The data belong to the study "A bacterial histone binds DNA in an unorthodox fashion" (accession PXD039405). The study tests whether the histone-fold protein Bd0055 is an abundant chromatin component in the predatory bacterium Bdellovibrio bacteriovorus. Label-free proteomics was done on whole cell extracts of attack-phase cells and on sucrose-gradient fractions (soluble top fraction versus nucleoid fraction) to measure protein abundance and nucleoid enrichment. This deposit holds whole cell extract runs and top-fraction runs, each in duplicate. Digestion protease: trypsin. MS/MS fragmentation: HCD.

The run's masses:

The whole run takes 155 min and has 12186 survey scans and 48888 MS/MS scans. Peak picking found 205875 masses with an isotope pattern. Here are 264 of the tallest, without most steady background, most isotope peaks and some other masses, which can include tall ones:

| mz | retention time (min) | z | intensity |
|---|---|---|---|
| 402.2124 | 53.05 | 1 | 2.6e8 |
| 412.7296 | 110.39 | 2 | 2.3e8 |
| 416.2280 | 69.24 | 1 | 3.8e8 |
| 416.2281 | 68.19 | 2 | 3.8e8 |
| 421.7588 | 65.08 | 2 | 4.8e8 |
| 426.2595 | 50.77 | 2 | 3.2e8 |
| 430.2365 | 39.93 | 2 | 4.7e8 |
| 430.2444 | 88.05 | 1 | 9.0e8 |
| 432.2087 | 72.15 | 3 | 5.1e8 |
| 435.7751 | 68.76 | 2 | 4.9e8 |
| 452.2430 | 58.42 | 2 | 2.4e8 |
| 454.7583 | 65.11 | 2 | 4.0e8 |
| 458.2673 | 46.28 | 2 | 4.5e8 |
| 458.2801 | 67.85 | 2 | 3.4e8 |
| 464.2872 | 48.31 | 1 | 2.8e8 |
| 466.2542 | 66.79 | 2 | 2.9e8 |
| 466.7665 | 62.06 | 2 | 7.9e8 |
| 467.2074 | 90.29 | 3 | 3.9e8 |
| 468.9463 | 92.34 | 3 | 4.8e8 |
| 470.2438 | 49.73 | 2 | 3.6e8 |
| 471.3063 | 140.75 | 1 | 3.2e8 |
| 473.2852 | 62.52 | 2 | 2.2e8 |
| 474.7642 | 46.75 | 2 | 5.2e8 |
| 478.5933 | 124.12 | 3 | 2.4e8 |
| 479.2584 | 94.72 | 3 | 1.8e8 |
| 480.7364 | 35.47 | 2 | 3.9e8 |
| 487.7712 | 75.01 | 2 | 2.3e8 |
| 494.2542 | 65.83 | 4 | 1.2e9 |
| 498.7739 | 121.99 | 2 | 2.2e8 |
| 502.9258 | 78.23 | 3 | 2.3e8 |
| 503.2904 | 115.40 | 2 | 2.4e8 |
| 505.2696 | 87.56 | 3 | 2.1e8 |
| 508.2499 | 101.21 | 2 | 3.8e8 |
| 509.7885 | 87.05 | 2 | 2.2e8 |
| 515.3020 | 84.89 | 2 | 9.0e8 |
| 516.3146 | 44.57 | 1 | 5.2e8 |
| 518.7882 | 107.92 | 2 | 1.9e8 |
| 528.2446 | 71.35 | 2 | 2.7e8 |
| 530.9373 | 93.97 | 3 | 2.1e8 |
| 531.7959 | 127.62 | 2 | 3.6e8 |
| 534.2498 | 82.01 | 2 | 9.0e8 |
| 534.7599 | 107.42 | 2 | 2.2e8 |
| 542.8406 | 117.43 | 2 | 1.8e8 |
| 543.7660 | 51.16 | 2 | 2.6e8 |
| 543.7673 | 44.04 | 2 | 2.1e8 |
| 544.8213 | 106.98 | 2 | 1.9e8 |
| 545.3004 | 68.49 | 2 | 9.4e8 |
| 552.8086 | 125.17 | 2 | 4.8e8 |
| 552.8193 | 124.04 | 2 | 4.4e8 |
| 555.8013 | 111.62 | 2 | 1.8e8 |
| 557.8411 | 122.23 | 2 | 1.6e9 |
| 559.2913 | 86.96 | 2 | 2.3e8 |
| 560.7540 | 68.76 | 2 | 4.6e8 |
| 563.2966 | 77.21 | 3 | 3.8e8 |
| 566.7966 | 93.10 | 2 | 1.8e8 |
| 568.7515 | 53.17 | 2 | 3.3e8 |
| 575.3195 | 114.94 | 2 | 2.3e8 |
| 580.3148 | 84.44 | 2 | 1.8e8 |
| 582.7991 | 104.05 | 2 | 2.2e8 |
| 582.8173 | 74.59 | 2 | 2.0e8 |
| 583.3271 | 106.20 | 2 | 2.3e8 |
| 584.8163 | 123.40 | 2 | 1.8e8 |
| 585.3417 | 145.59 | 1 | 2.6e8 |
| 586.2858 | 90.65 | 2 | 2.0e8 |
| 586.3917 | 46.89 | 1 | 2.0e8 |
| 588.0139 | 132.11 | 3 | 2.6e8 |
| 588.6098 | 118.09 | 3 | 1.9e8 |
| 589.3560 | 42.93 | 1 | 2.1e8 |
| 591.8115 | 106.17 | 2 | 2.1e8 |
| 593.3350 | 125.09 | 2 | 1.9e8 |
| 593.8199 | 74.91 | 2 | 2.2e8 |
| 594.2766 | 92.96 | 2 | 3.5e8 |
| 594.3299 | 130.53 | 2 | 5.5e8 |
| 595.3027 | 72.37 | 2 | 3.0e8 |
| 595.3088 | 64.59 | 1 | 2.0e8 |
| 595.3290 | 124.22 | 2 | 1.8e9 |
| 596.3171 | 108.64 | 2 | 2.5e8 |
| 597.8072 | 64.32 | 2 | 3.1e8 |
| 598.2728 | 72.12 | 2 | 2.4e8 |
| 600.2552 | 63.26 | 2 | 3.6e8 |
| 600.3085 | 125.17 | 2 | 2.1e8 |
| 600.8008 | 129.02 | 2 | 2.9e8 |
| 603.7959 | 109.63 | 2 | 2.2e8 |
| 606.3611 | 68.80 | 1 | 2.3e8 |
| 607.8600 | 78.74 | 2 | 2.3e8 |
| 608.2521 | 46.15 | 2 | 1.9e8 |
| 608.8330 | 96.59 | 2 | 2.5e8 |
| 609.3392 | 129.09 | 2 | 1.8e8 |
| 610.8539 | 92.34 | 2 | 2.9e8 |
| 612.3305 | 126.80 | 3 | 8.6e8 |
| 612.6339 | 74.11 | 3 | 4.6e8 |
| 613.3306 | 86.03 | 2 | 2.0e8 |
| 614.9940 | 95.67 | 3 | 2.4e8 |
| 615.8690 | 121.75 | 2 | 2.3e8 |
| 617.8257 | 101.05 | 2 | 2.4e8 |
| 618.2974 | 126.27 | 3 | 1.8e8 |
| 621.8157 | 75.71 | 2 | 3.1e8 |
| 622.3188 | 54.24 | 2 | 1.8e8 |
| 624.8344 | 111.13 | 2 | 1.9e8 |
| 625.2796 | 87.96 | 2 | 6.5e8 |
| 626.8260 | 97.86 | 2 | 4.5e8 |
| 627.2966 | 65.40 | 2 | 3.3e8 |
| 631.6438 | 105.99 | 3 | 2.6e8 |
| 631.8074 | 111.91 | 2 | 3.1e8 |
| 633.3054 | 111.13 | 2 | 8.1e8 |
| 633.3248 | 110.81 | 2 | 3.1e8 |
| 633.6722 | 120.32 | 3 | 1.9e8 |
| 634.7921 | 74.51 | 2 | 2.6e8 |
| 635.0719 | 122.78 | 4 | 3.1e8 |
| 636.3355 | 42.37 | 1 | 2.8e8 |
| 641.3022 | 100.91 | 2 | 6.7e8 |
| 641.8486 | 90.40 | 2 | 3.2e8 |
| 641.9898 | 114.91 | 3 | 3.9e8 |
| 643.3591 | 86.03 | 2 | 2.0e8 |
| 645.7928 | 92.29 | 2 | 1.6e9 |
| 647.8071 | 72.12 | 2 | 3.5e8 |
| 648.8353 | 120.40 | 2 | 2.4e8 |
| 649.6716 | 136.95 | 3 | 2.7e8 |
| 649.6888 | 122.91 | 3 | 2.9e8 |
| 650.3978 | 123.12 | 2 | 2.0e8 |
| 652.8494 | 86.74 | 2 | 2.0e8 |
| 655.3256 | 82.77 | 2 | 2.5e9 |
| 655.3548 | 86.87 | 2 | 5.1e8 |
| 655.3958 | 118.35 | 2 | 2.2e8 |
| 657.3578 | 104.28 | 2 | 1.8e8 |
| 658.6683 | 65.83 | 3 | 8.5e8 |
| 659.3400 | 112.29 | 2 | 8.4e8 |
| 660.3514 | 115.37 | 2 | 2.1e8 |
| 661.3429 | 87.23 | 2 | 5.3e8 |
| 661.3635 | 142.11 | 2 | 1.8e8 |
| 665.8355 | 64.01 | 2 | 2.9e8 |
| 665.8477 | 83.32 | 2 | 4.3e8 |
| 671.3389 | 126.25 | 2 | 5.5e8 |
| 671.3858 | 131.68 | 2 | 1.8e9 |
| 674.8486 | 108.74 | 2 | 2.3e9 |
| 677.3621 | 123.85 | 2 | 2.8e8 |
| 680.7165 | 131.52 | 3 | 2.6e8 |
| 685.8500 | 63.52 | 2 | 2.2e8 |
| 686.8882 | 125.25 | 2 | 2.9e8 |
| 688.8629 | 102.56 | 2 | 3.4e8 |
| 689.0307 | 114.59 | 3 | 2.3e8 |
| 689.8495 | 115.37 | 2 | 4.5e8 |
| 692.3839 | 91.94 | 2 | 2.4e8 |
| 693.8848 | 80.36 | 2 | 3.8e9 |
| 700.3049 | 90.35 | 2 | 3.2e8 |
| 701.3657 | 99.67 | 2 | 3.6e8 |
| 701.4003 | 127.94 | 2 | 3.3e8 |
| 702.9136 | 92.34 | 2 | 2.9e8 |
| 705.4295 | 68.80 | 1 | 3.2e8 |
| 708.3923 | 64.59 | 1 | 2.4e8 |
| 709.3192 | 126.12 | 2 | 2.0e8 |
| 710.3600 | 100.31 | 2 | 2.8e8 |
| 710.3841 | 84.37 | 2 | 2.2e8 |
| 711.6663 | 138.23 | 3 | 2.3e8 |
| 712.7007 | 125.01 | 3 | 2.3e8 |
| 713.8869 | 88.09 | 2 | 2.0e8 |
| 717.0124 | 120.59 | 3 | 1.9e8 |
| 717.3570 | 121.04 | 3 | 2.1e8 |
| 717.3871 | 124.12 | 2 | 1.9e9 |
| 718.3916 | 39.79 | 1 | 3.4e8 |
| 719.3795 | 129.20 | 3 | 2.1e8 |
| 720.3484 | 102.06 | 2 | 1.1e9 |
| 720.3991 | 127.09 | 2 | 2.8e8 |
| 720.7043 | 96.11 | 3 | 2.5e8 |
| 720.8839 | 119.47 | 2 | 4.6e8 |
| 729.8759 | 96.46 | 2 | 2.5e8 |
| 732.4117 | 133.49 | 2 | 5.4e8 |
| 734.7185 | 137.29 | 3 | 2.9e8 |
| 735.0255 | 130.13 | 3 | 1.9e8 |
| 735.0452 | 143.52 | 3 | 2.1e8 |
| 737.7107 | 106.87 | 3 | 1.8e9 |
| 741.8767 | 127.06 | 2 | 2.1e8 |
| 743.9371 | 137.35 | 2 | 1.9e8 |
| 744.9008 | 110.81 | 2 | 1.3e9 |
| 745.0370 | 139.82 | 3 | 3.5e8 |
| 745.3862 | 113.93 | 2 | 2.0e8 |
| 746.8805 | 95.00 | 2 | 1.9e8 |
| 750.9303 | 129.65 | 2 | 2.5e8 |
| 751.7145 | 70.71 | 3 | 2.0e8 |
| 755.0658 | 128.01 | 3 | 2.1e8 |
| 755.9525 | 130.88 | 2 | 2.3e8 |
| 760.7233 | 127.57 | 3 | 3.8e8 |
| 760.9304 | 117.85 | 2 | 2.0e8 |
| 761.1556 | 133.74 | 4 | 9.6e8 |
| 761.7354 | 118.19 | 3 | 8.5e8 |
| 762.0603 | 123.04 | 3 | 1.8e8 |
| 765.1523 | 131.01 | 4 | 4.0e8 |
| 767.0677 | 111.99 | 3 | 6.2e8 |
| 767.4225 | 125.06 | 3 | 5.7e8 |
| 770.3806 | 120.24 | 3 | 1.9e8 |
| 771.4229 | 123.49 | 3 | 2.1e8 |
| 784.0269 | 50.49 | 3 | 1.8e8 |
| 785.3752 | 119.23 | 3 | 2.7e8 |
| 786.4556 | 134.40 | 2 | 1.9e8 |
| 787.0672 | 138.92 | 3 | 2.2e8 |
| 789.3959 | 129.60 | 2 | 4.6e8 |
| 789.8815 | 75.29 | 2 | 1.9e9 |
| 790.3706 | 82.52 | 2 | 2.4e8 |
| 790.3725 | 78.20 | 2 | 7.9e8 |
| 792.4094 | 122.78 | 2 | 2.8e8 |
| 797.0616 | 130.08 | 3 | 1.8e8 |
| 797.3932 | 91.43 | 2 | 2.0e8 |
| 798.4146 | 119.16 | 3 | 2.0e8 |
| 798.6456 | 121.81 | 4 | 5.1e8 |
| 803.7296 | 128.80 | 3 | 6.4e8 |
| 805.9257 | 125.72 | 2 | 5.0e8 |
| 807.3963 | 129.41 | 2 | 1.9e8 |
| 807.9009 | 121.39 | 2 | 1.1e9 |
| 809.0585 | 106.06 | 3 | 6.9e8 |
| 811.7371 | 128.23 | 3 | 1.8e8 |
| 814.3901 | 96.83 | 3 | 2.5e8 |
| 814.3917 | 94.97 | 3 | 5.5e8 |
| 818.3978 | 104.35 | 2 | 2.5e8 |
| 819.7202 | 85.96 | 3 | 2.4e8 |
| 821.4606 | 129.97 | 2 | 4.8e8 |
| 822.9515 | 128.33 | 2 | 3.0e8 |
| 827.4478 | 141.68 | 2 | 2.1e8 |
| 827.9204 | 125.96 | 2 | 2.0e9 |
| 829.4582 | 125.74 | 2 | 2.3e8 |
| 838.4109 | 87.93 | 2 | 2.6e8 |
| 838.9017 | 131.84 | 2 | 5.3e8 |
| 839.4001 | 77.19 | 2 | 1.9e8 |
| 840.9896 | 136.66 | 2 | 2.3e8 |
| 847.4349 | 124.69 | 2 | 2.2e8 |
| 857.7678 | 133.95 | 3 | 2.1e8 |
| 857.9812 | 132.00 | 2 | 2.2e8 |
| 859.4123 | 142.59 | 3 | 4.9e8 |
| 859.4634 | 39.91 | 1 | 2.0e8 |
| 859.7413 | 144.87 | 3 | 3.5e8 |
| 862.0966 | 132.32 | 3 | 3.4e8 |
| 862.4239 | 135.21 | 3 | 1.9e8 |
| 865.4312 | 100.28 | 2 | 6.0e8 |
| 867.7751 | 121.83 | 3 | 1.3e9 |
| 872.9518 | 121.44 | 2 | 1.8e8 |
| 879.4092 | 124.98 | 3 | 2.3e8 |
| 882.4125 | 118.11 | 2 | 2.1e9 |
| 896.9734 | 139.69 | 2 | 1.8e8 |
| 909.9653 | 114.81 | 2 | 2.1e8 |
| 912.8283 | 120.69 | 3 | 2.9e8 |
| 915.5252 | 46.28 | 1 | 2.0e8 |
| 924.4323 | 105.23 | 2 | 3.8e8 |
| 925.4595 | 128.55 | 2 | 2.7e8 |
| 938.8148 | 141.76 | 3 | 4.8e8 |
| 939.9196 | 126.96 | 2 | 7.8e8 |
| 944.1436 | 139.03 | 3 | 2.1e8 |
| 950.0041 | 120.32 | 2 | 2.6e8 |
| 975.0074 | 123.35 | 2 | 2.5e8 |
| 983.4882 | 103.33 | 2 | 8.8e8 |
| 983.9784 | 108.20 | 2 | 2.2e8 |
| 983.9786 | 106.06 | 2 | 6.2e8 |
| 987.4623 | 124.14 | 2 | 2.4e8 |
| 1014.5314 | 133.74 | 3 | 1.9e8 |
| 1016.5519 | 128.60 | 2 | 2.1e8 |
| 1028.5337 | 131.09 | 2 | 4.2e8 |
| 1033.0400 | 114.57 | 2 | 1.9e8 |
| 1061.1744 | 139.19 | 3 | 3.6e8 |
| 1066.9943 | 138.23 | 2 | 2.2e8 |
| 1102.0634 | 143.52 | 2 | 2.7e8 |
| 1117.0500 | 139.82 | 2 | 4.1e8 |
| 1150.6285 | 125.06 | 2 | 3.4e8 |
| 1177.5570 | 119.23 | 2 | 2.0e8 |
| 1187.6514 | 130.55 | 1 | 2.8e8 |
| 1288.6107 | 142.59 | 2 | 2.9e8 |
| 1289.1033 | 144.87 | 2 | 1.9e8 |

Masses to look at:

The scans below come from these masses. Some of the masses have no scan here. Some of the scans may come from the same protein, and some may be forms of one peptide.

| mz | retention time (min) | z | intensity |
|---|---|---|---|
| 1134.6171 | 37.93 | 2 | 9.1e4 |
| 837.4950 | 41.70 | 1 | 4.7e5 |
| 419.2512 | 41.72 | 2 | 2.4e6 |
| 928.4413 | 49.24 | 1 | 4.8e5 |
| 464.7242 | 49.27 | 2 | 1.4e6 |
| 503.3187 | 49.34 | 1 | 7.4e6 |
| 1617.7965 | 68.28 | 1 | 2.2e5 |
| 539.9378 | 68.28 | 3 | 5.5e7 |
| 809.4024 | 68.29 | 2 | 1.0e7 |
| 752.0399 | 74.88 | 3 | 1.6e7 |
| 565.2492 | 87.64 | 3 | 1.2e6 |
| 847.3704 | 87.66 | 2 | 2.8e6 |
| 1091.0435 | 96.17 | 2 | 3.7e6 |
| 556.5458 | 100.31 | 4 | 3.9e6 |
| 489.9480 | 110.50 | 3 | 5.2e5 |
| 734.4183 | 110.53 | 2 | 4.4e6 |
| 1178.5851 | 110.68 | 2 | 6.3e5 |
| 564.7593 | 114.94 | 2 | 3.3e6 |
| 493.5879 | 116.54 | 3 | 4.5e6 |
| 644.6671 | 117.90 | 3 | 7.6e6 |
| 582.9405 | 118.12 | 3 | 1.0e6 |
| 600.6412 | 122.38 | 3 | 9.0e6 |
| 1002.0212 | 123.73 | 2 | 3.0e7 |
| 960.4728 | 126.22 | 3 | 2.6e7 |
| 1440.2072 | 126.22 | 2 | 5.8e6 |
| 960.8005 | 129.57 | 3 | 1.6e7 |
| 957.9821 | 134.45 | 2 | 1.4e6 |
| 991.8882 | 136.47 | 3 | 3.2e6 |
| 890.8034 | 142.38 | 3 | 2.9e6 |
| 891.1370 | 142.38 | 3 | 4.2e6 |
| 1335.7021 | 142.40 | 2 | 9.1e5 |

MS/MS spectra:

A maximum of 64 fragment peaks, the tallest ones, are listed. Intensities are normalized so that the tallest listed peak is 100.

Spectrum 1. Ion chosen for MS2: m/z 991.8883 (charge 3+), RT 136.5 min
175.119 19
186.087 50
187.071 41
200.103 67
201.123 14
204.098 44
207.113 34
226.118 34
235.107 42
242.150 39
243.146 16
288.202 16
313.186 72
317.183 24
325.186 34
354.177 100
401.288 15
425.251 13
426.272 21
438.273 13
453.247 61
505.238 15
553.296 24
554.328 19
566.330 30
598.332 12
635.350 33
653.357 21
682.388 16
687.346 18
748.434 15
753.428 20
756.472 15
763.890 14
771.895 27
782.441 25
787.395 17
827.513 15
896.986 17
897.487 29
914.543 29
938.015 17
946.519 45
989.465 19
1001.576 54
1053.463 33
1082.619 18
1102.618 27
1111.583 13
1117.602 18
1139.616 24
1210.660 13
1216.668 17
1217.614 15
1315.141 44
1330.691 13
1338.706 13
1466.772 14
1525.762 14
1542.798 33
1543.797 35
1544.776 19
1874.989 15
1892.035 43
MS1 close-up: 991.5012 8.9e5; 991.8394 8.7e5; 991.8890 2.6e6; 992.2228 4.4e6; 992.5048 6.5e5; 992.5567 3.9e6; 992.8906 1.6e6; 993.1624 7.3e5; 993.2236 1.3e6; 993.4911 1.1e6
Assignments:
* 204.098 = y_2 +QG
* 317.183 = y_3 +L
* 1082.619 = y_10
* 1210.660 = y_23++
* 200.103 = b_2 +AQ
* 313.186 = b_3 +I
* 426.272 = b_4 +I
* 554.328 = b_5 +Q
* 682.388 = b_6 +Q
* 753.428 = b_7 +A
* 896.986 = b_17++
* 1892.035 = b_18 +V
* 946.519 = b_18++
* 186.087 = y_2-H2O
* 187.071 = y_2-NH3
* 938.015 = b_18-NH3++
* 325.186 = int QVP
* 354.177 = int PQQ
* 453.247 = int QVPQ
* 566.330 = int PQQVL
* 653.357 = int PQQVLS
* 897.487 = b_17++ 13C
First choice: AQIIQQAGNSVLAK[Carbamidomethyl]ANQVPQQVLSLLQG (long shot)
Protein: Flagellin (fliC, P04949, Escherichia coli), if the peptide is right

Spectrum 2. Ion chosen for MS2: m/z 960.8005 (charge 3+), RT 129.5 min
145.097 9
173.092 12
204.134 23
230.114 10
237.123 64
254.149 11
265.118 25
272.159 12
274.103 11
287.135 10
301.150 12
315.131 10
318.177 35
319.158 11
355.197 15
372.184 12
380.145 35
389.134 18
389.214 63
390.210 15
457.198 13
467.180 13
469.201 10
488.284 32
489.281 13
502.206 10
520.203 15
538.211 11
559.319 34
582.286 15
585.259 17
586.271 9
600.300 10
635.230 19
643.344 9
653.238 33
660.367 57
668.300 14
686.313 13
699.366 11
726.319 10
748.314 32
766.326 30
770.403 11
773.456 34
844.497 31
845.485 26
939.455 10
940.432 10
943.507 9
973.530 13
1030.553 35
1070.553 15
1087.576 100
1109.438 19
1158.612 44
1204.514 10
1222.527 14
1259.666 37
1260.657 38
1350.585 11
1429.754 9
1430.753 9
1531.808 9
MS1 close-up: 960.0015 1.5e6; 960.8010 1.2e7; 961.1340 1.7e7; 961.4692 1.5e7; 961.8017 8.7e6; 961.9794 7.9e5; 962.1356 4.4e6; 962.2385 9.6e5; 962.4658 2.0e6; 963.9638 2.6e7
Assignments:
* 204.134 = y_2 +GK
* 318.177 = y_3 +N
* 389.214 = y_4 +A
* 488.284 = y_5 +V
* 559.319 = y_6 +A
* 660.367 = y_7 +T
* 773.456 = y_8 +L
* 844.497 = y_9 +A
* 973.530 = y_10 +E
* 1030.553 = y_11 +G
* 1087.576 = y_12 +G
* 1158.612 = y_13 +A
* 1259.666 = y_14 +T
* 1429.754 = y_16 +GL
* 943.507 = y_20++
* 265.118 = b_2 +TY
* 380.145 = b_3 +D
* 467.180 = b_4 +S
* 538.211 = b_5 +A
* 653.238 = b_6 +D
* 766.326 = b_7 +L
* 1109.438 = b_11
* 1222.527 = b_12 +L
* 1350.585 = b_13 +Q
* 301.150 = y_3-NH3
* 372.184 = y_4-NH3
* 643.344 = y_7-NH3
* 1070.553 = y_12-NH3
* 520.203 = b_5-H2O
* 635.230 = b_6-H2O
* 748.314 = b_7-H2O
* 1204.514 = b_12-H2O
* 237.123 = a_2
* 145.097 = int TA-CO
* 173.092 = int TA
* 230.114 = int QT
* 254.149 = int TGL-H2O
* 272.159 = int TGL
* 274.103 = int DSA
* 287.135 = int QTG
* 315.131 = int AGGE
* 1430.753 = y_16 13C
First choice: TYDSADLN[Deamidated]GGNLQTGLTAGGEALTAVANGK (likely); else TYDSADLNGGN[Deamidated]LQTGLTAGGEALTAVANGK (long shot)
The fragments leave the site open.
Protein: Flagellin (fliC, P04949, Escherichia coli)

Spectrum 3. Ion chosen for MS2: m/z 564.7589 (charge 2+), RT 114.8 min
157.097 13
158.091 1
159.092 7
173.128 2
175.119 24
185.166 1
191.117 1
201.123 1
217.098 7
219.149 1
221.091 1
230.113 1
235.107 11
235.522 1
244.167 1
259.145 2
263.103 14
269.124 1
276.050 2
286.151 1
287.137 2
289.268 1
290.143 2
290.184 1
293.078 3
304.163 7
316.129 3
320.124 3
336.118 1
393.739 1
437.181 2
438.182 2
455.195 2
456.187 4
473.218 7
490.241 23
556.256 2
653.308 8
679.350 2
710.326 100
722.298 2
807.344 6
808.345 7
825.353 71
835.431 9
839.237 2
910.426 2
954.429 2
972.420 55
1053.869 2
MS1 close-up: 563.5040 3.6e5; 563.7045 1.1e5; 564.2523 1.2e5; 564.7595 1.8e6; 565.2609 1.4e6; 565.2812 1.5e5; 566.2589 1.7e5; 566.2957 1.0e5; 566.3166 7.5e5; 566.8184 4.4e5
Assignments:
* 175.119 = y_1 +R
* 490.241 = y_3 +WE
* 653.308 = y_4 +Y
* 710.326 = y_5 +G
* 972.420 = y_7 +FD
* 157.097 = b_2 +GV
* 304.163 = b_3 +F
* 825.353 = b_7
* 158.091 = y_1-NH3
* 286.151 = y_2-H2O
* 287.137 = y_2-NH3
* 473.218 = y_3-NH3
* 807.344 = b_7-H2O
* 221.091 = int GY
* 235.107 = int FD-CO
* 263.103 = int FD
* 316.129 = int WE
* 320.124 = int FDG
* 336.118 = int DGY
* 159.092 = imm(W)
First choice: GVFDGYWER (near certain)
Protein: Inositol-1-monophosphatase (suhB, Q6MI40)

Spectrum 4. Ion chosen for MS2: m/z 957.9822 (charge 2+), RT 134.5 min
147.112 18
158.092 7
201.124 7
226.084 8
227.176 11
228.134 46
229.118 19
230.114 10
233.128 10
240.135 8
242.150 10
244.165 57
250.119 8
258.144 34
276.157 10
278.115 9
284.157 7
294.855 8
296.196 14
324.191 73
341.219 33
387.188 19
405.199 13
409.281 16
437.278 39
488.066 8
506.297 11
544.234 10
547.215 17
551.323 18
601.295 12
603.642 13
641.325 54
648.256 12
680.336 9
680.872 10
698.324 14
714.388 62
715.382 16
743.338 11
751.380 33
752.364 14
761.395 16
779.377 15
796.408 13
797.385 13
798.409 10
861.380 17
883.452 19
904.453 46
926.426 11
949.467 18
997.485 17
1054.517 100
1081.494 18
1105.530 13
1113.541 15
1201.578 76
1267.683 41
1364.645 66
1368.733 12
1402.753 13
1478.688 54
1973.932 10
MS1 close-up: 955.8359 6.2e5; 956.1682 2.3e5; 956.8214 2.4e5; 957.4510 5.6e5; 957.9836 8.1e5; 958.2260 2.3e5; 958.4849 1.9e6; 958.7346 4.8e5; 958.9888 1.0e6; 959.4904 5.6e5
Assignments:
* 147.112 = y_1 +K
* 276.157 = y_2 +E
* 405.199 = y_3 +E
* 641.325 = y_5 +HV
* 883.452 = y_7 +LE
* 997.485 = y_8 +N
* 1054.517 = y_9 +G
* 1201.578 = y_10 +F
* 601.295 = y_10++
* 1364.645 = y_11 +Y
* 1478.688 = y_12 +N
* 324.191 = b_3 +[Gln->pyro-Glu]-QVL
* 437.278 = b_4 +L
* 551.323 = b_5 +N
* 714.388 = b_6 +Y
* 258.144 = y_2-H2O
* 387.188 = y_3-H2O
* 752.364 = y_6-H2O
* 296.196 = a_3
* 409.281 = a_4
* 949.467 = parent-NH3++
* 201.124 = int VE-CO
* 227.176 = int LL
* 228.134 = int LN
* 229.118 = int VE
* 250.119 = int NY-CO
* 278.115 = int NY
* 341.219 = int LLN
First choice: [Gln->pyro-Glu]-QVLLNYFGNLEHVEEK (near certain)
Protein: Inositol-1-monophosphatase (suhB, Q6MI40)

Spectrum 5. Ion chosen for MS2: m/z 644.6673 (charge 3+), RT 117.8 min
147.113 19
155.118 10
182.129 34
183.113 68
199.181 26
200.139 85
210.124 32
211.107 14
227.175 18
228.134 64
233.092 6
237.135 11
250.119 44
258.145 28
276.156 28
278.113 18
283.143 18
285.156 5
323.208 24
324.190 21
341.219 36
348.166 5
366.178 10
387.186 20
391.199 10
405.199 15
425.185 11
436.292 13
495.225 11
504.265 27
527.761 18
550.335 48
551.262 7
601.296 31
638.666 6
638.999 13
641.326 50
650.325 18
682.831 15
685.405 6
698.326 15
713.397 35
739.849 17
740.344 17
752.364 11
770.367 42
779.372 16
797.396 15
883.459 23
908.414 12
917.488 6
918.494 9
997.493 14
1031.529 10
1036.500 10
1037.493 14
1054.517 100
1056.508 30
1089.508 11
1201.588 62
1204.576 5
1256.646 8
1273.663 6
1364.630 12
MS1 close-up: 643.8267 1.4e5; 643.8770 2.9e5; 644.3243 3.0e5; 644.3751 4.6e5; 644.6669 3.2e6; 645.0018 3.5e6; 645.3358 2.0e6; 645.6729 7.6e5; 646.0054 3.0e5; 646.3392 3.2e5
Compared with scan 4, the neutral mass is about 17.03 Da heavier. Shared peaks include scan 4's y_2, y_3, y_5, y_7, y_8, y_9, y_10 and y_10++. Shifted by that mass: scan 4's b_3 to 341.219.
Assignments:
* 147.113 = y_1 +K
* 276.156 = y_2 +E
* 405.199 = y_3 +E
* 504.265 = y_4 +V
* 641.326 = y_5 +H
* 770.367 = y_6 +E
* 883.459 = y_7 +L
* 997.493 = y_8 +N
* 1054.517 = y_9 +G
* 527.761 = y_9++
* 1201.588 = y_10 +F
* 601.296 = y_10++
* 682.831 = y_11++ +Y
* 739.849 = y_12++ +N
* 228.134 = b_2 +QV
* 341.219 = b_3 +L
* 258.145 = y_2-H2O
* 387.186 = y_3-H2O
* 752.364 = y_6-H2O
* 1036.500 = y_9-H2O
* 1037.493 = y_9-NH3
* 210.124 = b_2-H2O
* 211.107 = b_2-NH3
* 323.208 = b_3-H2O
* 324.190 = b_3-NH3
* 436.292 = b_4-H2O
* 550.335 = b_5-H2O
* 713.397 = b_6-H2O
* 917.488 = b_8-H2O
* 1031.529 = b_9-H2O
* 1273.663 = b_11-H2O
* 200.139 = a_2
* 638.666 = parent-H2O+++
* 638.999 = parent-NH3+++
* 199.181 = int LL-CO
* 227.175 = int LL
* 237.135 = int HV
* 250.119 = int NY-CO
* 278.113 = int NY
* 285.156 = int GNL
* 348.166 = int EHV-H2O
* 366.178 = int EHV
* 391.199 = int LNY
* 425.185 = int NYF
* 740.344 = y_12++ 13C
First choice: QVLLNYFGNLEHVEEK (near certain)
Protein: Inositol-1-monophosphatase (suhB, Q6MI40)

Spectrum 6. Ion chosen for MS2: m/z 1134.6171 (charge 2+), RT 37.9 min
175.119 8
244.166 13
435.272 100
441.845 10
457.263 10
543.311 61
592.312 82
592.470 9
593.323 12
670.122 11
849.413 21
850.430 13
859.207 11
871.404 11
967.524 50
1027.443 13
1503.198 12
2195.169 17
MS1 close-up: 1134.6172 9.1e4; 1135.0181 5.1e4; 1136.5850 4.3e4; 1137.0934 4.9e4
Assignments: none
First choice: unknown

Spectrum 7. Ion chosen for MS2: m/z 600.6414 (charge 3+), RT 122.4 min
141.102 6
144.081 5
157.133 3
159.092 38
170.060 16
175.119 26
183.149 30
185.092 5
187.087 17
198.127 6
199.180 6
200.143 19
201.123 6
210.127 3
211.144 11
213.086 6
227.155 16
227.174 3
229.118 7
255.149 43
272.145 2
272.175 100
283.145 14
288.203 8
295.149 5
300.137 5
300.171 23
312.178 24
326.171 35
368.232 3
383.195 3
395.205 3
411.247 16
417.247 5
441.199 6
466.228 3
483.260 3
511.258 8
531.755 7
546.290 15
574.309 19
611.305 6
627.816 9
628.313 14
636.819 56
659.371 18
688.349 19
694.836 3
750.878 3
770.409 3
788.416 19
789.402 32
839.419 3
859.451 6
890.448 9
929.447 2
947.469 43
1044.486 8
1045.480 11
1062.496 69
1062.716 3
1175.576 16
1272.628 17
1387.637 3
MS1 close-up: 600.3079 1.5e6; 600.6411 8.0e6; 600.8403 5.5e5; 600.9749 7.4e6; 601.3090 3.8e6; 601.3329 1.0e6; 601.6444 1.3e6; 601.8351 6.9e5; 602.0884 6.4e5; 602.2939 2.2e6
Assignments:
* 175.119 = y_1 +R
* 312.178 = y_2 +H
* 411.247 = y_3 +V
* 574.309 = y_4 +Y
* 688.349 = y_5 +N
* 789.402 = y_6 +T
* 395.205 = y_6++
* 890.448 = y_7 +T
* 947.469 = y_8 +G
* 1062.496 = y_9 +D
* 531.755 = y_9++
* 1175.576 = y_10 +L
* 1272.628 = y_11 +P
* 636.819 = y_11++
* 750.878 = y_13++ +LD
* 300.171 = b_2 +WI
* 295.149 = y_2-NH3
* 1044.486 = y_9-H2O
* 627.816 = y_11-H2O++
* 272.175 = a_2
* 183.149 = int PL-CO
* 185.092 = int DP-CO
* 199.180 = int IL-CO
* 201.123 = int LD-CO
* 211.144 = int PL
* 213.086 = int DP
* 227.174 = int IL
* 229.118 = int LD
* 326.171 = int LDP
* 383.195 = int PLDG
* 441.199 = int DPLD
* 159.092 = imm(W)
* 628.313 = y_11-H2O++ 13C
First choice: WILDPLDGTTNYVHR (near certain)
Protein: Inositol-1-monophosphatase (suhB, Q6MI40)

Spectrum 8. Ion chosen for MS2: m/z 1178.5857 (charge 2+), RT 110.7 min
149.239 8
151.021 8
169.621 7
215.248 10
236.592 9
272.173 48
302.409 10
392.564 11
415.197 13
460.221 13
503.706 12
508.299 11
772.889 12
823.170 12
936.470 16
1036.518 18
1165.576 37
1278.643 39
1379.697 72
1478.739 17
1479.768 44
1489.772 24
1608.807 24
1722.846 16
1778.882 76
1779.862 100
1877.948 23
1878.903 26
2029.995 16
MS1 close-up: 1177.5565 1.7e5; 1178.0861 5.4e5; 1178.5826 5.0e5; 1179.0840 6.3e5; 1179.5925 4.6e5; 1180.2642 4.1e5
Assignments: none
First choice: not identified

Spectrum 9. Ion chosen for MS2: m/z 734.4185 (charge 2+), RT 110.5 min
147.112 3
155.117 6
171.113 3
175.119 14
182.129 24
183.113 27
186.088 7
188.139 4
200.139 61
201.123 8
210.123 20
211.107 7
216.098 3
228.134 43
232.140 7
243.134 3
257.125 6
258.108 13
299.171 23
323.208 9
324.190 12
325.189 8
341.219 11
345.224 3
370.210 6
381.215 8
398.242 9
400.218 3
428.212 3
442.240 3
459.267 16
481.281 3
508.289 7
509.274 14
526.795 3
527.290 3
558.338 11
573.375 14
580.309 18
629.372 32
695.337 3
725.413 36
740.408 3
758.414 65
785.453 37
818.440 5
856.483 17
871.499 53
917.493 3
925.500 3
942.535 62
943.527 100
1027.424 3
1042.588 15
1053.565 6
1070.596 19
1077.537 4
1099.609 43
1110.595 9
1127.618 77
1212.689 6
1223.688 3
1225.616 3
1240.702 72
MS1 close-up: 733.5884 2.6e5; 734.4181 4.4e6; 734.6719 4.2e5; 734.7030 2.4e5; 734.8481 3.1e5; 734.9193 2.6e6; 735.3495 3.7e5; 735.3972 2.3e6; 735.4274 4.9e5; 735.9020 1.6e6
Assignments:
* 175.119 = y_1 +R
* 232.140 = y_2 +G
* 345.224 = y_3 +L
* 459.267 = y_4 +N
* 558.338 = y_5 +V
* 629.372 = y_6 +A
* 758.414 = y_7 +E
* 871.499 = y_8 +I
* 942.535 = y_9 +A
* 1070.596 = y_10 +Q
* 1127.618 = y_11 +G
* 1240.702 = y_12 +L
* 228.134 = b_2 +QV
* 341.219 = b_3 +L
* 398.242 = b_4 +G
* 442.240 = y_4-NH3
* 740.408 = y_7-H2O
* 1053.565 = y_10-NH3
* 526.795 = y_10-H2O++
* 527.290 = y_10-NH3++
* 1110.595 = y_11-NH3
* 210.123 = b_2-H2O
* 211.107 = b_2-NH3
* 323.208 = b_3-H2O
* 324.190 = b_3-NH3
* 381.215 = b_4-NH3
* 508.289 = b_5-H2O
* 509.274 = b_5-NH3
* 580.309 = b_6-NH3
* 200.139 = a_2
* 725.413 = parent-H2O++
* 171.113 = int LG
* 186.088 = int GQ
* 243.134 = int IE
* 257.125 = int GQA
* 299.171 = int LGQ
* 370.210 = int LGQA
First choice: QVLGQAIEAVNLGR (near certain)
Protein: Inositol-1-monophosphatase (suhB, Q6MI40)
Apparently also in the isolation window: AGELGVSAPDALTLR/2 at m/z 735.40, with b_3 258.108, b_5 428.212, y_5 573.375, y_7 785.453, y_8 856.483, y_9 943.527, y_10 1042.588, y_11 1099.609, y_12 1212.689

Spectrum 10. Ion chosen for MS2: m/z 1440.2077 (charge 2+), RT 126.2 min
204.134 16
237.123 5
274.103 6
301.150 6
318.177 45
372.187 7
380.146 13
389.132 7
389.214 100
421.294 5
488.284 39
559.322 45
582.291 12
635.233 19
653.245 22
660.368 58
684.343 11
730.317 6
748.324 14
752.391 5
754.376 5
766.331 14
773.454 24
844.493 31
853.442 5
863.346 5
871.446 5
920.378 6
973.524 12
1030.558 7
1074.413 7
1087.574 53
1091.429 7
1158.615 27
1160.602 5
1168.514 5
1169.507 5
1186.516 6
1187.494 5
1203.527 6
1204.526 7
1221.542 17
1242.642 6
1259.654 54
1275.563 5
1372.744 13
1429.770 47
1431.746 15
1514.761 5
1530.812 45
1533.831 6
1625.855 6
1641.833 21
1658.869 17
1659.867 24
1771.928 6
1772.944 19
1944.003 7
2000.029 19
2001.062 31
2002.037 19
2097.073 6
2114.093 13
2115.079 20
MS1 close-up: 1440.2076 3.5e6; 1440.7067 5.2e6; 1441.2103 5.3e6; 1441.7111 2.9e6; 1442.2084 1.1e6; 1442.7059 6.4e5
Assignments:
* 204.134 = y_2 +GK
* 318.177 = y_3 +N
* 389.214 = y_4 +A
* 488.284 = y_5 +V
* 559.322 = y_6 +A
* 660.368 = y_7 +T
* 773.454 = y_8 +L
* 844.493 = y_9 +A
* 973.524 = y_10 +E
* 1030.558 = y_11 +G
* 1087.574 = y_12 +G
* 1158.615 = y_13 +A
* 1259.654 = y_14 +T
* 1372.744 = y_15 +L
* 1429.770 = y_16 +G
* 1530.812 = y_17 +T
* 1658.869 = y_18 +Q
* 2000.029 = y_22
* 2114.093 = y_23 +N
* 380.146 = b_3 +TYD
* 653.245 = b_6 +SAD
* 766.331 = b_7 +L
* 1221.542 = b_12
* 301.150 = y_3-NH3
* 372.187 = y_4-NH3
* 1242.642 = y_14-NH3
* 1641.833 = y_18-NH3
* 2097.073 = y_23-NH3
* 635.233 = b_6-H2O
* 748.324 = b_7-H2O
* 863.346 = b_8-NH3
* 920.378 = b_9-NH3
* 1091.429 = b_11-NH3
* 1203.527 = b_12-H2O
* 1204.526 = b_12-NH3
* 237.123 = a_2
* 274.103 = int DSA
* 389.132 = int DSAD
* 1659.867 = y_18 13C
* 2115.079 = y_23 13C
First choice: TYDSADLNGGNLQTGLTAGGEALTAVANGK (near certain)
Protein: Flagellin (fliC, P04949, Escherichia coli)

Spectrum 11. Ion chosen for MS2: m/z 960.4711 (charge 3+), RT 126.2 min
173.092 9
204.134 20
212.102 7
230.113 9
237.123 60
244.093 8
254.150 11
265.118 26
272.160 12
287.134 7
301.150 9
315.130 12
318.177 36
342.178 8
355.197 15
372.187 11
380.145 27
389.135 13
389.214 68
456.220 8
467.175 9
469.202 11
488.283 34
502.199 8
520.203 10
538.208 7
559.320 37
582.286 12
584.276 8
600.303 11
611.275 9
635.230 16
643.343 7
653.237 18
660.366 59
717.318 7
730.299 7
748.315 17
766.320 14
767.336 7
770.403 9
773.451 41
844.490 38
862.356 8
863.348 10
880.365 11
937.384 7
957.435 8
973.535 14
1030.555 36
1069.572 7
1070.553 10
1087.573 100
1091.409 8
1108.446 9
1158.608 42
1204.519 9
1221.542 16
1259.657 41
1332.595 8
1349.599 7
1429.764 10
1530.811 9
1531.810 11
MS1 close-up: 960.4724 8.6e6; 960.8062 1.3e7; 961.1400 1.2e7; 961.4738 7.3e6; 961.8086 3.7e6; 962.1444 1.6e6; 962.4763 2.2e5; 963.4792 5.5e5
The same neutral mass as scan 10, at another charge and at about the same time. Recurring here: that scan's y_9, y_10, y_11, y_12, y_13, y_14, y_16 and y_17.
Assignments:
* 204.134 = y_2 +GK
* 318.177 = y_3 +N
* 389.214 = y_4 +A
* 488.283 = y_5 +V
* 559.320 = y_6 +A
* 660.366 = y_7 +T
* 773.451 = y_8 +L
* 844.490 = y_9 +A
* 973.535 = y_10 +E
* 1030.555 = y_11 +G
* 1087.573 = y_12 +G
* 1158.608 = y_13 +A
* 1259.657 = y_14 +T
* 1429.764 = y_16 +GL
* 1530.811 = y_17 +T
* 265.118 = b_2 +TY
* 380.145 = b_3 +D
* 467.175 = b_4 +S
* 538.208 = b_5 +A
* 653.237 = b_6 +D
* 766.320 = b_7 +L
* 880.365 = b_8 +N
* 937.384 = b_9 +G
* 1108.446 = b_11 +GN
* 1221.542 = b_12 +L
* 1349.599 = b_13 +Q
* 301.150 = y_3-NH3
* 372.187 = y_4-NH3
* 643.343 = y_7-NH3
* 1069.572 = y_12-H2O
* 1070.553 = y_12-NH3
* 520.203 = b_5-H2O
* 635.230 = b_6-H2O
* 748.315 = b_7-H2O
* 862.356 = b_8-H2O
* 863.348 = b_8-NH3
* 1204.519 = b_12-NH3
* 237.123 = a_2
* 173.092 = int TA
* 212.102 = int QT-H2O
* 230.113 = int QT
* 244.093 = int GGE
* 254.150 = int TGL-H2O
* 272.160 = int TGL
* 287.134 = int QTG
* 315.130 = int AGGE
* 342.178 = int LNGG
* 1531.810 = y_17 13C
First choice: TYDSADLNGGNLQTGLTAGGEALTAVANGK (near certain)
Protein: Flagellin (fliC, P04949, Escherichia coli)

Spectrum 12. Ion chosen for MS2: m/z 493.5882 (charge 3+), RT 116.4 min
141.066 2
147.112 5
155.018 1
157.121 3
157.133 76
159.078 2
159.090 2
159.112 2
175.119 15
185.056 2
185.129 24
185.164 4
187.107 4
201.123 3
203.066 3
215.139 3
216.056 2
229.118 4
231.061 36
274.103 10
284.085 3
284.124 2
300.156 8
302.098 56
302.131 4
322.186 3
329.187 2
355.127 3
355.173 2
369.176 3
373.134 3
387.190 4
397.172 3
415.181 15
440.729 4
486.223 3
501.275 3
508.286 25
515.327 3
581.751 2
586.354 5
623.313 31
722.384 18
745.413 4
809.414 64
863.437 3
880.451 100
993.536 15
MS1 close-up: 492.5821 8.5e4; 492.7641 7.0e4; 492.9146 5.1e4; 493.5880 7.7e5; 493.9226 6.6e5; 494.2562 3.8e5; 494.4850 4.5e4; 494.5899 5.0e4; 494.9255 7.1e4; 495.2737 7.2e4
Assignments:
* 175.119 = y_1 +R
* 322.186 = y_2 +F
* 508.286 = y_3 +K[Carboxymethyl]
* 623.313 = y_4 +D
* 722.384 = y_5 +V
* 809.414 = y_6 +S
* 880.451 = y_7 +A
* 440.729 = y_7++
* 993.536 = y_8 +I
* 185.129 = b_2 +AL
* 300.156 = b_3 +D
* 415.181 = b_4 +D
* 486.223 = b_5 +A
* 397.172 = b_4-H2O
* 157.133 = a_2
* 387.190 = a_4
* 141.066 = int AS-H2O
* 159.078 = int AS
* 159.112 = int SV-CO
* 187.107 = int SV
* 201.123 = int LD-CO
* 203.066 = int DD-CO
* 229.118 = int LD
* 231.061 = int DD
* 302.098 = int DDA
First choice: ALDDAIASVDK[Carboxymethyl]FR (likely)
Protein: Flagellin (fliC, P04949, Escherichia coli), if the peptide is right

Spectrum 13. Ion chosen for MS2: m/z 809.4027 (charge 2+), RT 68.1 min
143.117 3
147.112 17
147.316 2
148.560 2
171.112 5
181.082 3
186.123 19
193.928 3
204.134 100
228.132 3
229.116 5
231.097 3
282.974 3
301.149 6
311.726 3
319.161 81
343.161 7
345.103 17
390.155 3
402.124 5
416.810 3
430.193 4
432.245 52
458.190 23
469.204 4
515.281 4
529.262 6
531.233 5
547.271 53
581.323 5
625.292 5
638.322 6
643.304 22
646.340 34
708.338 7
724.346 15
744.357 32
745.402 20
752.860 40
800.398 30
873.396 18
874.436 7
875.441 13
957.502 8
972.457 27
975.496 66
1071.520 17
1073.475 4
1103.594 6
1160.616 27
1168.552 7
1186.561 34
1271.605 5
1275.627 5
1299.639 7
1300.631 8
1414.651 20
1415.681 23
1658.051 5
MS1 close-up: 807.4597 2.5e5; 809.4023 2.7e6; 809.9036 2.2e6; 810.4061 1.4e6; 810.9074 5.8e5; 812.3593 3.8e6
Assignments:
* 147.112 = y_1 +K
* 204.134 = y_2 +G
* 319.161 = y_3 +D
* 432.245 = y_4 +I
* 547.271 = y_5 +D
* 646.340 = y_6 +V
* 745.402 = y_7 +V
* 874.436 = y_8 +E
* 975.496 = y_9 +T
* 1103.594 = y_10 +K
* 1160.616 = y_11 +G
* 1275.627 = y_12 +D
* 638.322 = y_12++
* 724.346 = y_14++ +GD
* 752.860 = y_15++ +G
* 171.112 = b_2 +LG
* 228.132 = b_3 +G
* 343.161 = b_4 +D
* 458.190 = b_5 +D
* 643.304 = b_7 +GK
* 744.357 = b_8 +T
* 873.396 = b_9 +E
* 972.457 = b_10 +V
* 1071.520 = b_11 +V
* 1186.561 = b_12 +D
* 1299.639 = b_13 +I
* 1414.651 = b_14 +D
* 186.123 = y_2-H2O
* 301.149 = y_3-H2O
* 529.262 = y_5-H2O
* 957.502 = y_9-H2O
* 625.292 = b_7-H2O
* 1168.552 = b_12-H2O
* 143.117 = a_2
* 430.193 = a_5
* 800.398 = parent-H2O++
* 229.116 = int EV
* 231.097 = int TE
* 345.103 = int GGDD
First choice: LGGDDGKTEVVDIDGK (near certain)
Protein: Flagellin (fliC, P04949, Escherichia coli)

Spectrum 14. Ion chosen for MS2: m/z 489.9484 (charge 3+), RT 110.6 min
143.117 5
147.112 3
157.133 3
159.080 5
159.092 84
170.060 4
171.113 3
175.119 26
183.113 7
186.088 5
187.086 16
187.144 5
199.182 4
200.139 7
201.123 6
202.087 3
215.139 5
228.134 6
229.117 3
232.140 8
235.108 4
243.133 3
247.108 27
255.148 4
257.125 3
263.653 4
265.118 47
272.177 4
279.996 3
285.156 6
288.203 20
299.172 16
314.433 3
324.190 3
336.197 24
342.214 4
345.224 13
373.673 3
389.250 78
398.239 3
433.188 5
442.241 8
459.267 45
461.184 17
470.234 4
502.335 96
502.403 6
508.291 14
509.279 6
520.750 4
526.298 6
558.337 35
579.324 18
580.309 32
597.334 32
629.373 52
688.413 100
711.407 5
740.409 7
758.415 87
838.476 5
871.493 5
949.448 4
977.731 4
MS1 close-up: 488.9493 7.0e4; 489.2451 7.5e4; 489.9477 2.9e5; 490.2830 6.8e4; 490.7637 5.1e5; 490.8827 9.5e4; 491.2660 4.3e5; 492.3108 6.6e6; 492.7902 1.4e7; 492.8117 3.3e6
The same neutral mass as scan 9, in a different charge state and at about the same time. Recurring here: scan 9's y_1, y_2, y_3, y_4, y_5, y_6, y_7 and y_8.
Assignments:
* 175.119 = y_1 +R
* 232.140 = y_2 +G
* 345.224 = y_3 +L
* 459.267 = y_4 +N
* 558.337 = y_5 +V
* 629.373 = y_6 +A
* 758.415 = y_7 +E
* 871.493 = y_8 +I
* 228.134 = b_2 +QV
* 398.239 = b_4 +LG
* 526.298 = b_5 +Q
* 597.334 = b_6 +A
* 442.241 = y_4-NH3
* 740.409 = y_7-H2O
* 324.190 = b_3-NH3
* 508.291 = b_5-H2O
* 579.324 = b_6-H2O
* 580.309 = b_6-NH3
* 200.139 = a_2
* 257.125 = int GQA
* 285.156 = int AVN
* 299.172 = int LGQ
First choice: QVLGQAIEAVNLGR (near certain)
Protein: Inositol-1-monophosphatase (suhB, Q6MI40)

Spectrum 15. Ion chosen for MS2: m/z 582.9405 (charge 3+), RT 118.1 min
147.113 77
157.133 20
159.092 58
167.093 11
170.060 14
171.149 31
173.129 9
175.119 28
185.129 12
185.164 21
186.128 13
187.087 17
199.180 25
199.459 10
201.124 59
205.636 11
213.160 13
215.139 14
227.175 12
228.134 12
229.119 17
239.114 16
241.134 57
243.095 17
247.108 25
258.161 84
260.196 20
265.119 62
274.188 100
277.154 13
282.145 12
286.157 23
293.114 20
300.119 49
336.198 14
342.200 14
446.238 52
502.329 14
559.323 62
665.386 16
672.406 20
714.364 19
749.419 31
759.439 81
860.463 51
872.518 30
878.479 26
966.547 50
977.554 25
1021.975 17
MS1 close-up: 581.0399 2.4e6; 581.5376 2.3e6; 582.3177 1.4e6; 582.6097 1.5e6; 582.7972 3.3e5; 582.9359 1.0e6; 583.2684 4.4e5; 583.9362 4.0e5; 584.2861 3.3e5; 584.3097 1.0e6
Assignments: none
First choice: unknown

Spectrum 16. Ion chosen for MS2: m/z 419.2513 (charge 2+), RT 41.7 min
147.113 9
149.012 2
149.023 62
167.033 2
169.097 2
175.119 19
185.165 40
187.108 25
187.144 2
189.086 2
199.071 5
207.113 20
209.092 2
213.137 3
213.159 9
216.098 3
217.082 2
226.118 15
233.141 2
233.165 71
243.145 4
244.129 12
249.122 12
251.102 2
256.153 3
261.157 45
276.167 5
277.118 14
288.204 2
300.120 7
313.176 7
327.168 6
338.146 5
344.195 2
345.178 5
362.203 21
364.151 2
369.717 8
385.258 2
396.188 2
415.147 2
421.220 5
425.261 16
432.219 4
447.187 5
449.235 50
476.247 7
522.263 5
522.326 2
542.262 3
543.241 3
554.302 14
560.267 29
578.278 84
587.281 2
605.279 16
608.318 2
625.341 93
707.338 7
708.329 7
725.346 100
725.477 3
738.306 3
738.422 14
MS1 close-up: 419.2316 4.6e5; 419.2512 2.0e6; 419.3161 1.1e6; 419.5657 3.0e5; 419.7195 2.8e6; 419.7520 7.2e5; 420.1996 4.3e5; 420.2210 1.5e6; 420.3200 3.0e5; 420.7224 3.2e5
Assignments:
* 175.119 = y_1 +R
* 288.204 = y_2 +L
* 425.261 = y_3 +H
* 554.302 = y_4 +E
* 625.341 = y_5 +A
* 313.176 = y_5++
* 738.422 = y_6 +I
* 369.717 = y_6++
* 213.159 = b_2 +VI
* 608.318 = y_5-NH3
* 185.165 = a_2
* 338.146 = int AEH
First choice: VIAEHLR (near certain)
Protein: Inositol-1-monophosphatase (suhB, Q6MI40)
Apparently also in the isolation window: IFESTNK/2 at m/z 419.72, with y_1 147.113, y_2 261.157, y_3 362.203, y_4 449.235, b_5 578.278, y_6 725.346

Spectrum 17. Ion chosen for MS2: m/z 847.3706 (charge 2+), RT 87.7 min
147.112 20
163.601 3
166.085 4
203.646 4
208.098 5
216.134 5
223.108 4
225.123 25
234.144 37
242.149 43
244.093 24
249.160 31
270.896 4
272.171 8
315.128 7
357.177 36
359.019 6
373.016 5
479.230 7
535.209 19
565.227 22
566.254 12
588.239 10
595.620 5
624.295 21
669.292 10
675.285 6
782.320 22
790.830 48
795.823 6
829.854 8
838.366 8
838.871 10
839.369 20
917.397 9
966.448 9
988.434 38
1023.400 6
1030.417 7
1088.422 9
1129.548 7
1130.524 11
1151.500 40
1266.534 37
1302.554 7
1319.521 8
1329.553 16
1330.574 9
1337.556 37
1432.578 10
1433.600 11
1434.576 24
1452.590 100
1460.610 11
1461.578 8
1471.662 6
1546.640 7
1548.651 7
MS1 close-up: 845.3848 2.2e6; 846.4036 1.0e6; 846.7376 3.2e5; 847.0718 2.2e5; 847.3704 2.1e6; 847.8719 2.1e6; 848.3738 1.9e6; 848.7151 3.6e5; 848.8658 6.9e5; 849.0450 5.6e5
Assignments:
* 147.112 = y_1 +K
* 234.144 = y_2 +S
* 479.230 = y_4 +NM
* 566.254 = y_5 +S
* 917.397 = y_8 +TE[Cation:Na]V
* 988.434 = y_9 +A
* 1151.500 = y_10 +Y
* 1266.534 = y_11 +D
* 1337.556 = y_12 +A
* 669.292 = y_12++
* 1452.590 = y_13 +D
* 790.830 = y_14++ +Q
* 242.149 = b_2 +IQ
* 357.177 = b_3 +D
* 1329.553 = b_12
* 1460.610 = b_13 +M
* 216.134 = y_2-H2O
* 1434.576 = y_13-H2O
* 782.320 = y_14-NH3++
* 225.123 = b_2-NH3
* 838.366 = parent-H2O++
* 838.871 = parent-NH3++
* 244.093 = int QD
* 315.128 = int QDA
* 839.369 = parent-NH3++ 13C
First choice: IQDADYATEVSNMSK and a sodium ion in place of a proton (+21.982 Da), position not fixed by the fragments (very likely)
Protein: Flagellin (fliC, P04949, Escherichia coli)

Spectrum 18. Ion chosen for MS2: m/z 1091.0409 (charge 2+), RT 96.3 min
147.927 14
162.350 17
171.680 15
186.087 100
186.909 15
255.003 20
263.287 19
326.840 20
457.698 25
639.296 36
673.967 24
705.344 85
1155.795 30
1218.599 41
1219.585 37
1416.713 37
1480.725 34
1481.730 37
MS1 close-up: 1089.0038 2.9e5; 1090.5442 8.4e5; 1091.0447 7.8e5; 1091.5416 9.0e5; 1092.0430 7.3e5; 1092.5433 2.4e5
Assignments: none
First choice: unidentified

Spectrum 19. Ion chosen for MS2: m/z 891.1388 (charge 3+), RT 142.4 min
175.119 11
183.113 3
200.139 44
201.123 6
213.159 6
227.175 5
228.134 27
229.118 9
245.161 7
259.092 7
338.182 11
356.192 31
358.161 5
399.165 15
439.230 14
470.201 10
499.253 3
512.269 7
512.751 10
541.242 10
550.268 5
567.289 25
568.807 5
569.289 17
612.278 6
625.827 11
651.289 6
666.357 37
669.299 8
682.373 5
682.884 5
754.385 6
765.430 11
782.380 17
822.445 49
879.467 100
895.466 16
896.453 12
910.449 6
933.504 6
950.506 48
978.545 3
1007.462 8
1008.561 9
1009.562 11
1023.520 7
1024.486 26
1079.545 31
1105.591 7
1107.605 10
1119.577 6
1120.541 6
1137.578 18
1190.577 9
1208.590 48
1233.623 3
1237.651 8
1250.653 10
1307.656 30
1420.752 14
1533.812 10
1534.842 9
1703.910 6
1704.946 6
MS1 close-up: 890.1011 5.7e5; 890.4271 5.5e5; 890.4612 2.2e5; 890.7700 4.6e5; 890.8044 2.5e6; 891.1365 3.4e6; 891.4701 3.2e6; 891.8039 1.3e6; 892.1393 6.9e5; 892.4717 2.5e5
Assignments:
* 175.119 = y_1 +R
* 338.182 = y_2 +Y
* 439.230 = y_3 +T
* 567.289 = y_4 +Q
* 666.357 = y_5 +V
* 765.430 = y_6 +V
* 822.445 = y_7 +G
* 879.467 = y_8 +G
* 950.506 = y_9 +A
* 1079.545 = y_10 +E
* 1208.590 = y_11 +E
* 1307.656 = y_12 +V
* 1420.752 = y_13 +L
* 1533.812 = y_14 +L
* 228.134 = b_2 +NI
* 356.192 = b_3 +Q
* 1024.486 = b_10
* 1137.578 = b_11 +I
* 1250.653 = b_12 +L
* 550.268 = y_4-NH3
* 1190.577 = y_11-H2O
* 1007.462 = b_10-NH3
* 1120.541 = b_11-NH3
* 1233.623 = b_12-NH3
* 200.139 = a_2
* 201.123 = int VE-CO
* 213.159 = int LV
* 227.175 = int IL
* 229.118 = int VE
* 259.092 = int EE
* 358.161 = int VEE
* 399.165 = int PWD
* 470.201 = int PWDA
* 541.242 = int PWDAA
* 612.278 = int PWDAAA
First choice: NIQPWDAAAGILLVEEAGGVVQTYR via the M+1 peak (near certain)
Protein: Inositol-1-monophosphatase (suhB, Q6MI40)

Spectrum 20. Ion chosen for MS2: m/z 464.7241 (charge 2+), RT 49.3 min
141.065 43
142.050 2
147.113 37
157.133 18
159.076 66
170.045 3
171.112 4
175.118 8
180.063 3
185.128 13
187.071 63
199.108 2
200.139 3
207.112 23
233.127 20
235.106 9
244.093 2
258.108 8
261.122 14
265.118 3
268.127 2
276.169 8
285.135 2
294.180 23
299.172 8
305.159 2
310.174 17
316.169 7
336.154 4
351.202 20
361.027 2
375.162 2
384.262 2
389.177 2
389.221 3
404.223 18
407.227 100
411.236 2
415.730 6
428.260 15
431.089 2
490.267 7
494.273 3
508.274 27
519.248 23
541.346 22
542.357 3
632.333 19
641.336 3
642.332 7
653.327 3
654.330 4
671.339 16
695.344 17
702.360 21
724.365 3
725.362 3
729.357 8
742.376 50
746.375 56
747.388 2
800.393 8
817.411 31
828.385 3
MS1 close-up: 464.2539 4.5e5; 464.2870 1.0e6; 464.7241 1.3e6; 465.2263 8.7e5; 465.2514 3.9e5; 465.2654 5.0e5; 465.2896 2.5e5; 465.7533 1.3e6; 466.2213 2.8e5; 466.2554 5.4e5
Assignments:
* 147.113 = y_1 +K
* 310.174 = y_2 +Y
* 407.227 = y_3 +P
* 508.274 = y_4 +T
* 671.339 = y_5 +Y
* 742.376 = y_6 +A
* 187.071 = b_2 +GE
* 258.108 = b_3 +A
* 490.267 = y_4-H2O
* 653.327 = y_5-H2O
* 724.365 = y_6-H2O
* 159.076 = a_2
* 171.112 = int TP-CO
* 199.108 = int TP
* 207.112 = int AY-CO
* 233.127 = int PY-CO
* 235.106 = int AY
* 261.122 = int PY
* 265.118 = int YT
* 336.154 = int AYT
First choice: GEAYTPYK (near certain)
Protein: Inositol-1-monophosphatase (suhB, Q6MI40)

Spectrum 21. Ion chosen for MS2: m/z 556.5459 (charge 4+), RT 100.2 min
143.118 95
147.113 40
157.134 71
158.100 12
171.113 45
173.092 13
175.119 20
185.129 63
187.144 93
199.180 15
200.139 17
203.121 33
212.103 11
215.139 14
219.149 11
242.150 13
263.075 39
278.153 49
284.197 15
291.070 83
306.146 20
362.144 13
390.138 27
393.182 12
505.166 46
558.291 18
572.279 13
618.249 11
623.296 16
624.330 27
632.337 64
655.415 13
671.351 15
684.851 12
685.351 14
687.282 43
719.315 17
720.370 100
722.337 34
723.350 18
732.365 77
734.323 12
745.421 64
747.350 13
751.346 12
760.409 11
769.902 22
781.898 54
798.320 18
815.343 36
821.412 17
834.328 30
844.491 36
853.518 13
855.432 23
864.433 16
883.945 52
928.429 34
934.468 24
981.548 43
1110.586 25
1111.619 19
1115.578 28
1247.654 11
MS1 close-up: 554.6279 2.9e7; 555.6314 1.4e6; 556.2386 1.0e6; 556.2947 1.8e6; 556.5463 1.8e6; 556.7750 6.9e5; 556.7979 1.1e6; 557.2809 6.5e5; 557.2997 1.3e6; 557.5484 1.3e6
Assignments:
* 175.119 = y_1 +R
* 632.337 = y_5
* 745.421 = y_6 +I
* 844.491 = y_7 +V
* 981.548 = y_8 +H
* 1110.586 = y_9 +E
* 1247.654 = y_10 +H
* 624.330 = y_10++
* 732.365 = y_12++ +SE
* 781.898 = y_13++ +V
* 855.432 = y_14++ +F
* 883.945 = y_15++ +G
* 934.468 = y_16++ +T
* 171.113 = b_2 +GL
* 284.197 = b_3 +L
* 143.118 = a_2
* 306.146 = int TGF
First choice: GLLATGFVSEHEHVISEQLR via the M+1 peak (near certain)
Protein: Inositol-1-monophosphatase (suhB, Q6MI40)

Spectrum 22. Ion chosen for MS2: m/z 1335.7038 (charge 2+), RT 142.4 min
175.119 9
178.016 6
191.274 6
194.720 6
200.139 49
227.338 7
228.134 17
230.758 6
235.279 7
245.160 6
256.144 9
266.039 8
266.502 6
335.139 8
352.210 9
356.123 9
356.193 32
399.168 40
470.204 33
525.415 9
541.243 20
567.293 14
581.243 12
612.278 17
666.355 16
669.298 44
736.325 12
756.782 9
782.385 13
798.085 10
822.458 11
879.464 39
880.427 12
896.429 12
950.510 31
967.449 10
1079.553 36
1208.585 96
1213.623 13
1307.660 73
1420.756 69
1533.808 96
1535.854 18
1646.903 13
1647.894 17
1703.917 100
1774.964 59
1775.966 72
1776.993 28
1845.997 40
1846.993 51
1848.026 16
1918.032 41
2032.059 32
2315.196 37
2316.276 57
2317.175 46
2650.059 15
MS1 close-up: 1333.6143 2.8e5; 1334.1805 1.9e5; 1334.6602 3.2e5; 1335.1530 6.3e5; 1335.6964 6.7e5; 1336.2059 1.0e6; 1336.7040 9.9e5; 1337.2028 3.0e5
Assignments:
* 175.119 = y_1 +R
* 567.293 = y_4 +QTY
* 666.355 = y_5 +V
* 822.458 = y_7 +GV
* 879.464 = y_8 +G
* 950.510 = y_9 +A
* 1079.553 = y_10 +E
* 1208.585 = y_11 +E
* 1307.660 = y_12 +V
* 1420.756 = y_13 +L
* 1533.808 = y_14 +L
* 1646.903 = y_15 +I
* 1703.917 = y_16 +G
* 1774.964 = y_17 +A
* 1845.997 = y_18 +A
* 2032.059 = y_20 +DA
* 2315.196 = y_22 +PW
* 228.134 = b_2 +NI
* 356.193 = b_3 +Q
* 896.429 = b_8
* 967.449 = b_9 +A
* 1213.623 = y_23-NH3++
* 200.139 = a_2
* 399.168 = int PWD
* 470.204 = int PWDA
* 541.243 = int PWDAA
* 612.278 = int PWDAAA
* 1647.894 = y_15 13C
* 1775.966 = y_17 13C
* 1846.993 = y_18 13C
First choice: NIQPWDAAAGILLVEEAGGVVQTYR (near certain)
Protein: Inositol-1-monophosphatase (suhB, Q6MI40)

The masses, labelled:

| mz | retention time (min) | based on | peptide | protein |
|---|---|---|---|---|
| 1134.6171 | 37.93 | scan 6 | unlabelled | - |
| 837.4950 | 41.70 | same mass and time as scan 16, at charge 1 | VIAEHLR | suhB |
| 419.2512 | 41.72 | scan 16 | VIAEHLR | suhB |
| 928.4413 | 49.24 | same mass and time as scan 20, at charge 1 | GEAYTPYK | suhB |
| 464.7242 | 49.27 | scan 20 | GEAYTPYK | suhB |
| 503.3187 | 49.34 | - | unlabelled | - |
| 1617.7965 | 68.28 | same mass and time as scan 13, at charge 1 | LGGDDGKTEVVDIDGK | fliC |
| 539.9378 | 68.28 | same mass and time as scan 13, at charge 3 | LGGDDGKTEVVDIDGK | fliC |
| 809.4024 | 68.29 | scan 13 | LGGDDGKTEVVDIDGK | fliC |
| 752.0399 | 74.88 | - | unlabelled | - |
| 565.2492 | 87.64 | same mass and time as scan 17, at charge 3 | IQDADYATEVSNMSK plus a sodium ion in place of a proton (+21.982 Da), site not determined | fliC |
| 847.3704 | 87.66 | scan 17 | IQDADYATEVSNMSK with a sodium ion in place of a proton (+21.982 Da); the site is not settled | fliC |
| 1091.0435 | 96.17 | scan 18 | unlabelled | - |
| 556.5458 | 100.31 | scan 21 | GLLATGFVSEHEHVISEQLR via the M+1 peak | suhB |
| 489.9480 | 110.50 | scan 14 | QVLGQAIEAVNLGR | suhB |
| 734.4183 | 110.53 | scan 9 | QVLGQAIEAVNLGR | suhB |
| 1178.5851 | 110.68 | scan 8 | unlabelled | - |
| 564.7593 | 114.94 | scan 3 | GVFDGYWER | suhB |
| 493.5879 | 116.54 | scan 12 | ALDDAIASVDK[Carboxymethyl]FR (uncertain) | fliC, if the peptide is right |
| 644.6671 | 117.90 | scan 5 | QVLLNYFGNLEHVEEK | suhB |
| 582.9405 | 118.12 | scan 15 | unlabelled | - |
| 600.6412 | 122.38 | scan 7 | WILDPLDGTTNYVHR | suhB |
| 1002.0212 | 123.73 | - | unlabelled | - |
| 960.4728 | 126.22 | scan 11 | TYDSADLNGGNLQTGLTAGGEALTAVANGK | fliC |
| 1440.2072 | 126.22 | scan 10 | TYDSADLNGGNLQTGLTAGGEALTAVANGK | fliC |
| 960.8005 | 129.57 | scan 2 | TYDSADLN[Deamidated]GGNLQTGLTAGGEALTAVANGK (site uncertain) | fliC |
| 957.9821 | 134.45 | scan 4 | [Gln->pyro-Glu]-QVLLNYFGNLEHVEEK | suhB |
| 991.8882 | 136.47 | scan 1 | AQIIQQAGNSVLAK[Carbamidomethyl]ANQVPQQVLSLLQG (only a guess) | fliC, if the peptide is right |
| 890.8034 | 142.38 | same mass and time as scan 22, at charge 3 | NIQPWDAAAGILLVEEAGGVVQTYR | suhB |
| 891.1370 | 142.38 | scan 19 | NIQPWDAAAGILLVEEAGGVVQTYR via the M+1 peak | suhB |
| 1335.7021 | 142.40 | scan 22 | NIQPWDAAAGILLVEEAGGVVQTYR | suhB |

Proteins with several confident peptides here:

- Scans 2, 10, 11, 13 and 17: 3 peptides of Flagellin (fliC, P04949, Escherichia coli). These scans cover residues 361-406 and 456-470 of its 498 residues. Scans 1 and 12 may belong here too.
- Scans 3, 4, 5, 7, 9, 14, 16, 19, 20, 21 and 22: 8 peptides of Inositol-1-monophosphatase (suhB, Q6MI40). These scans cover residues 12-41, 57-63, 98-112, 168-187 and 215-256 of its 283 residues.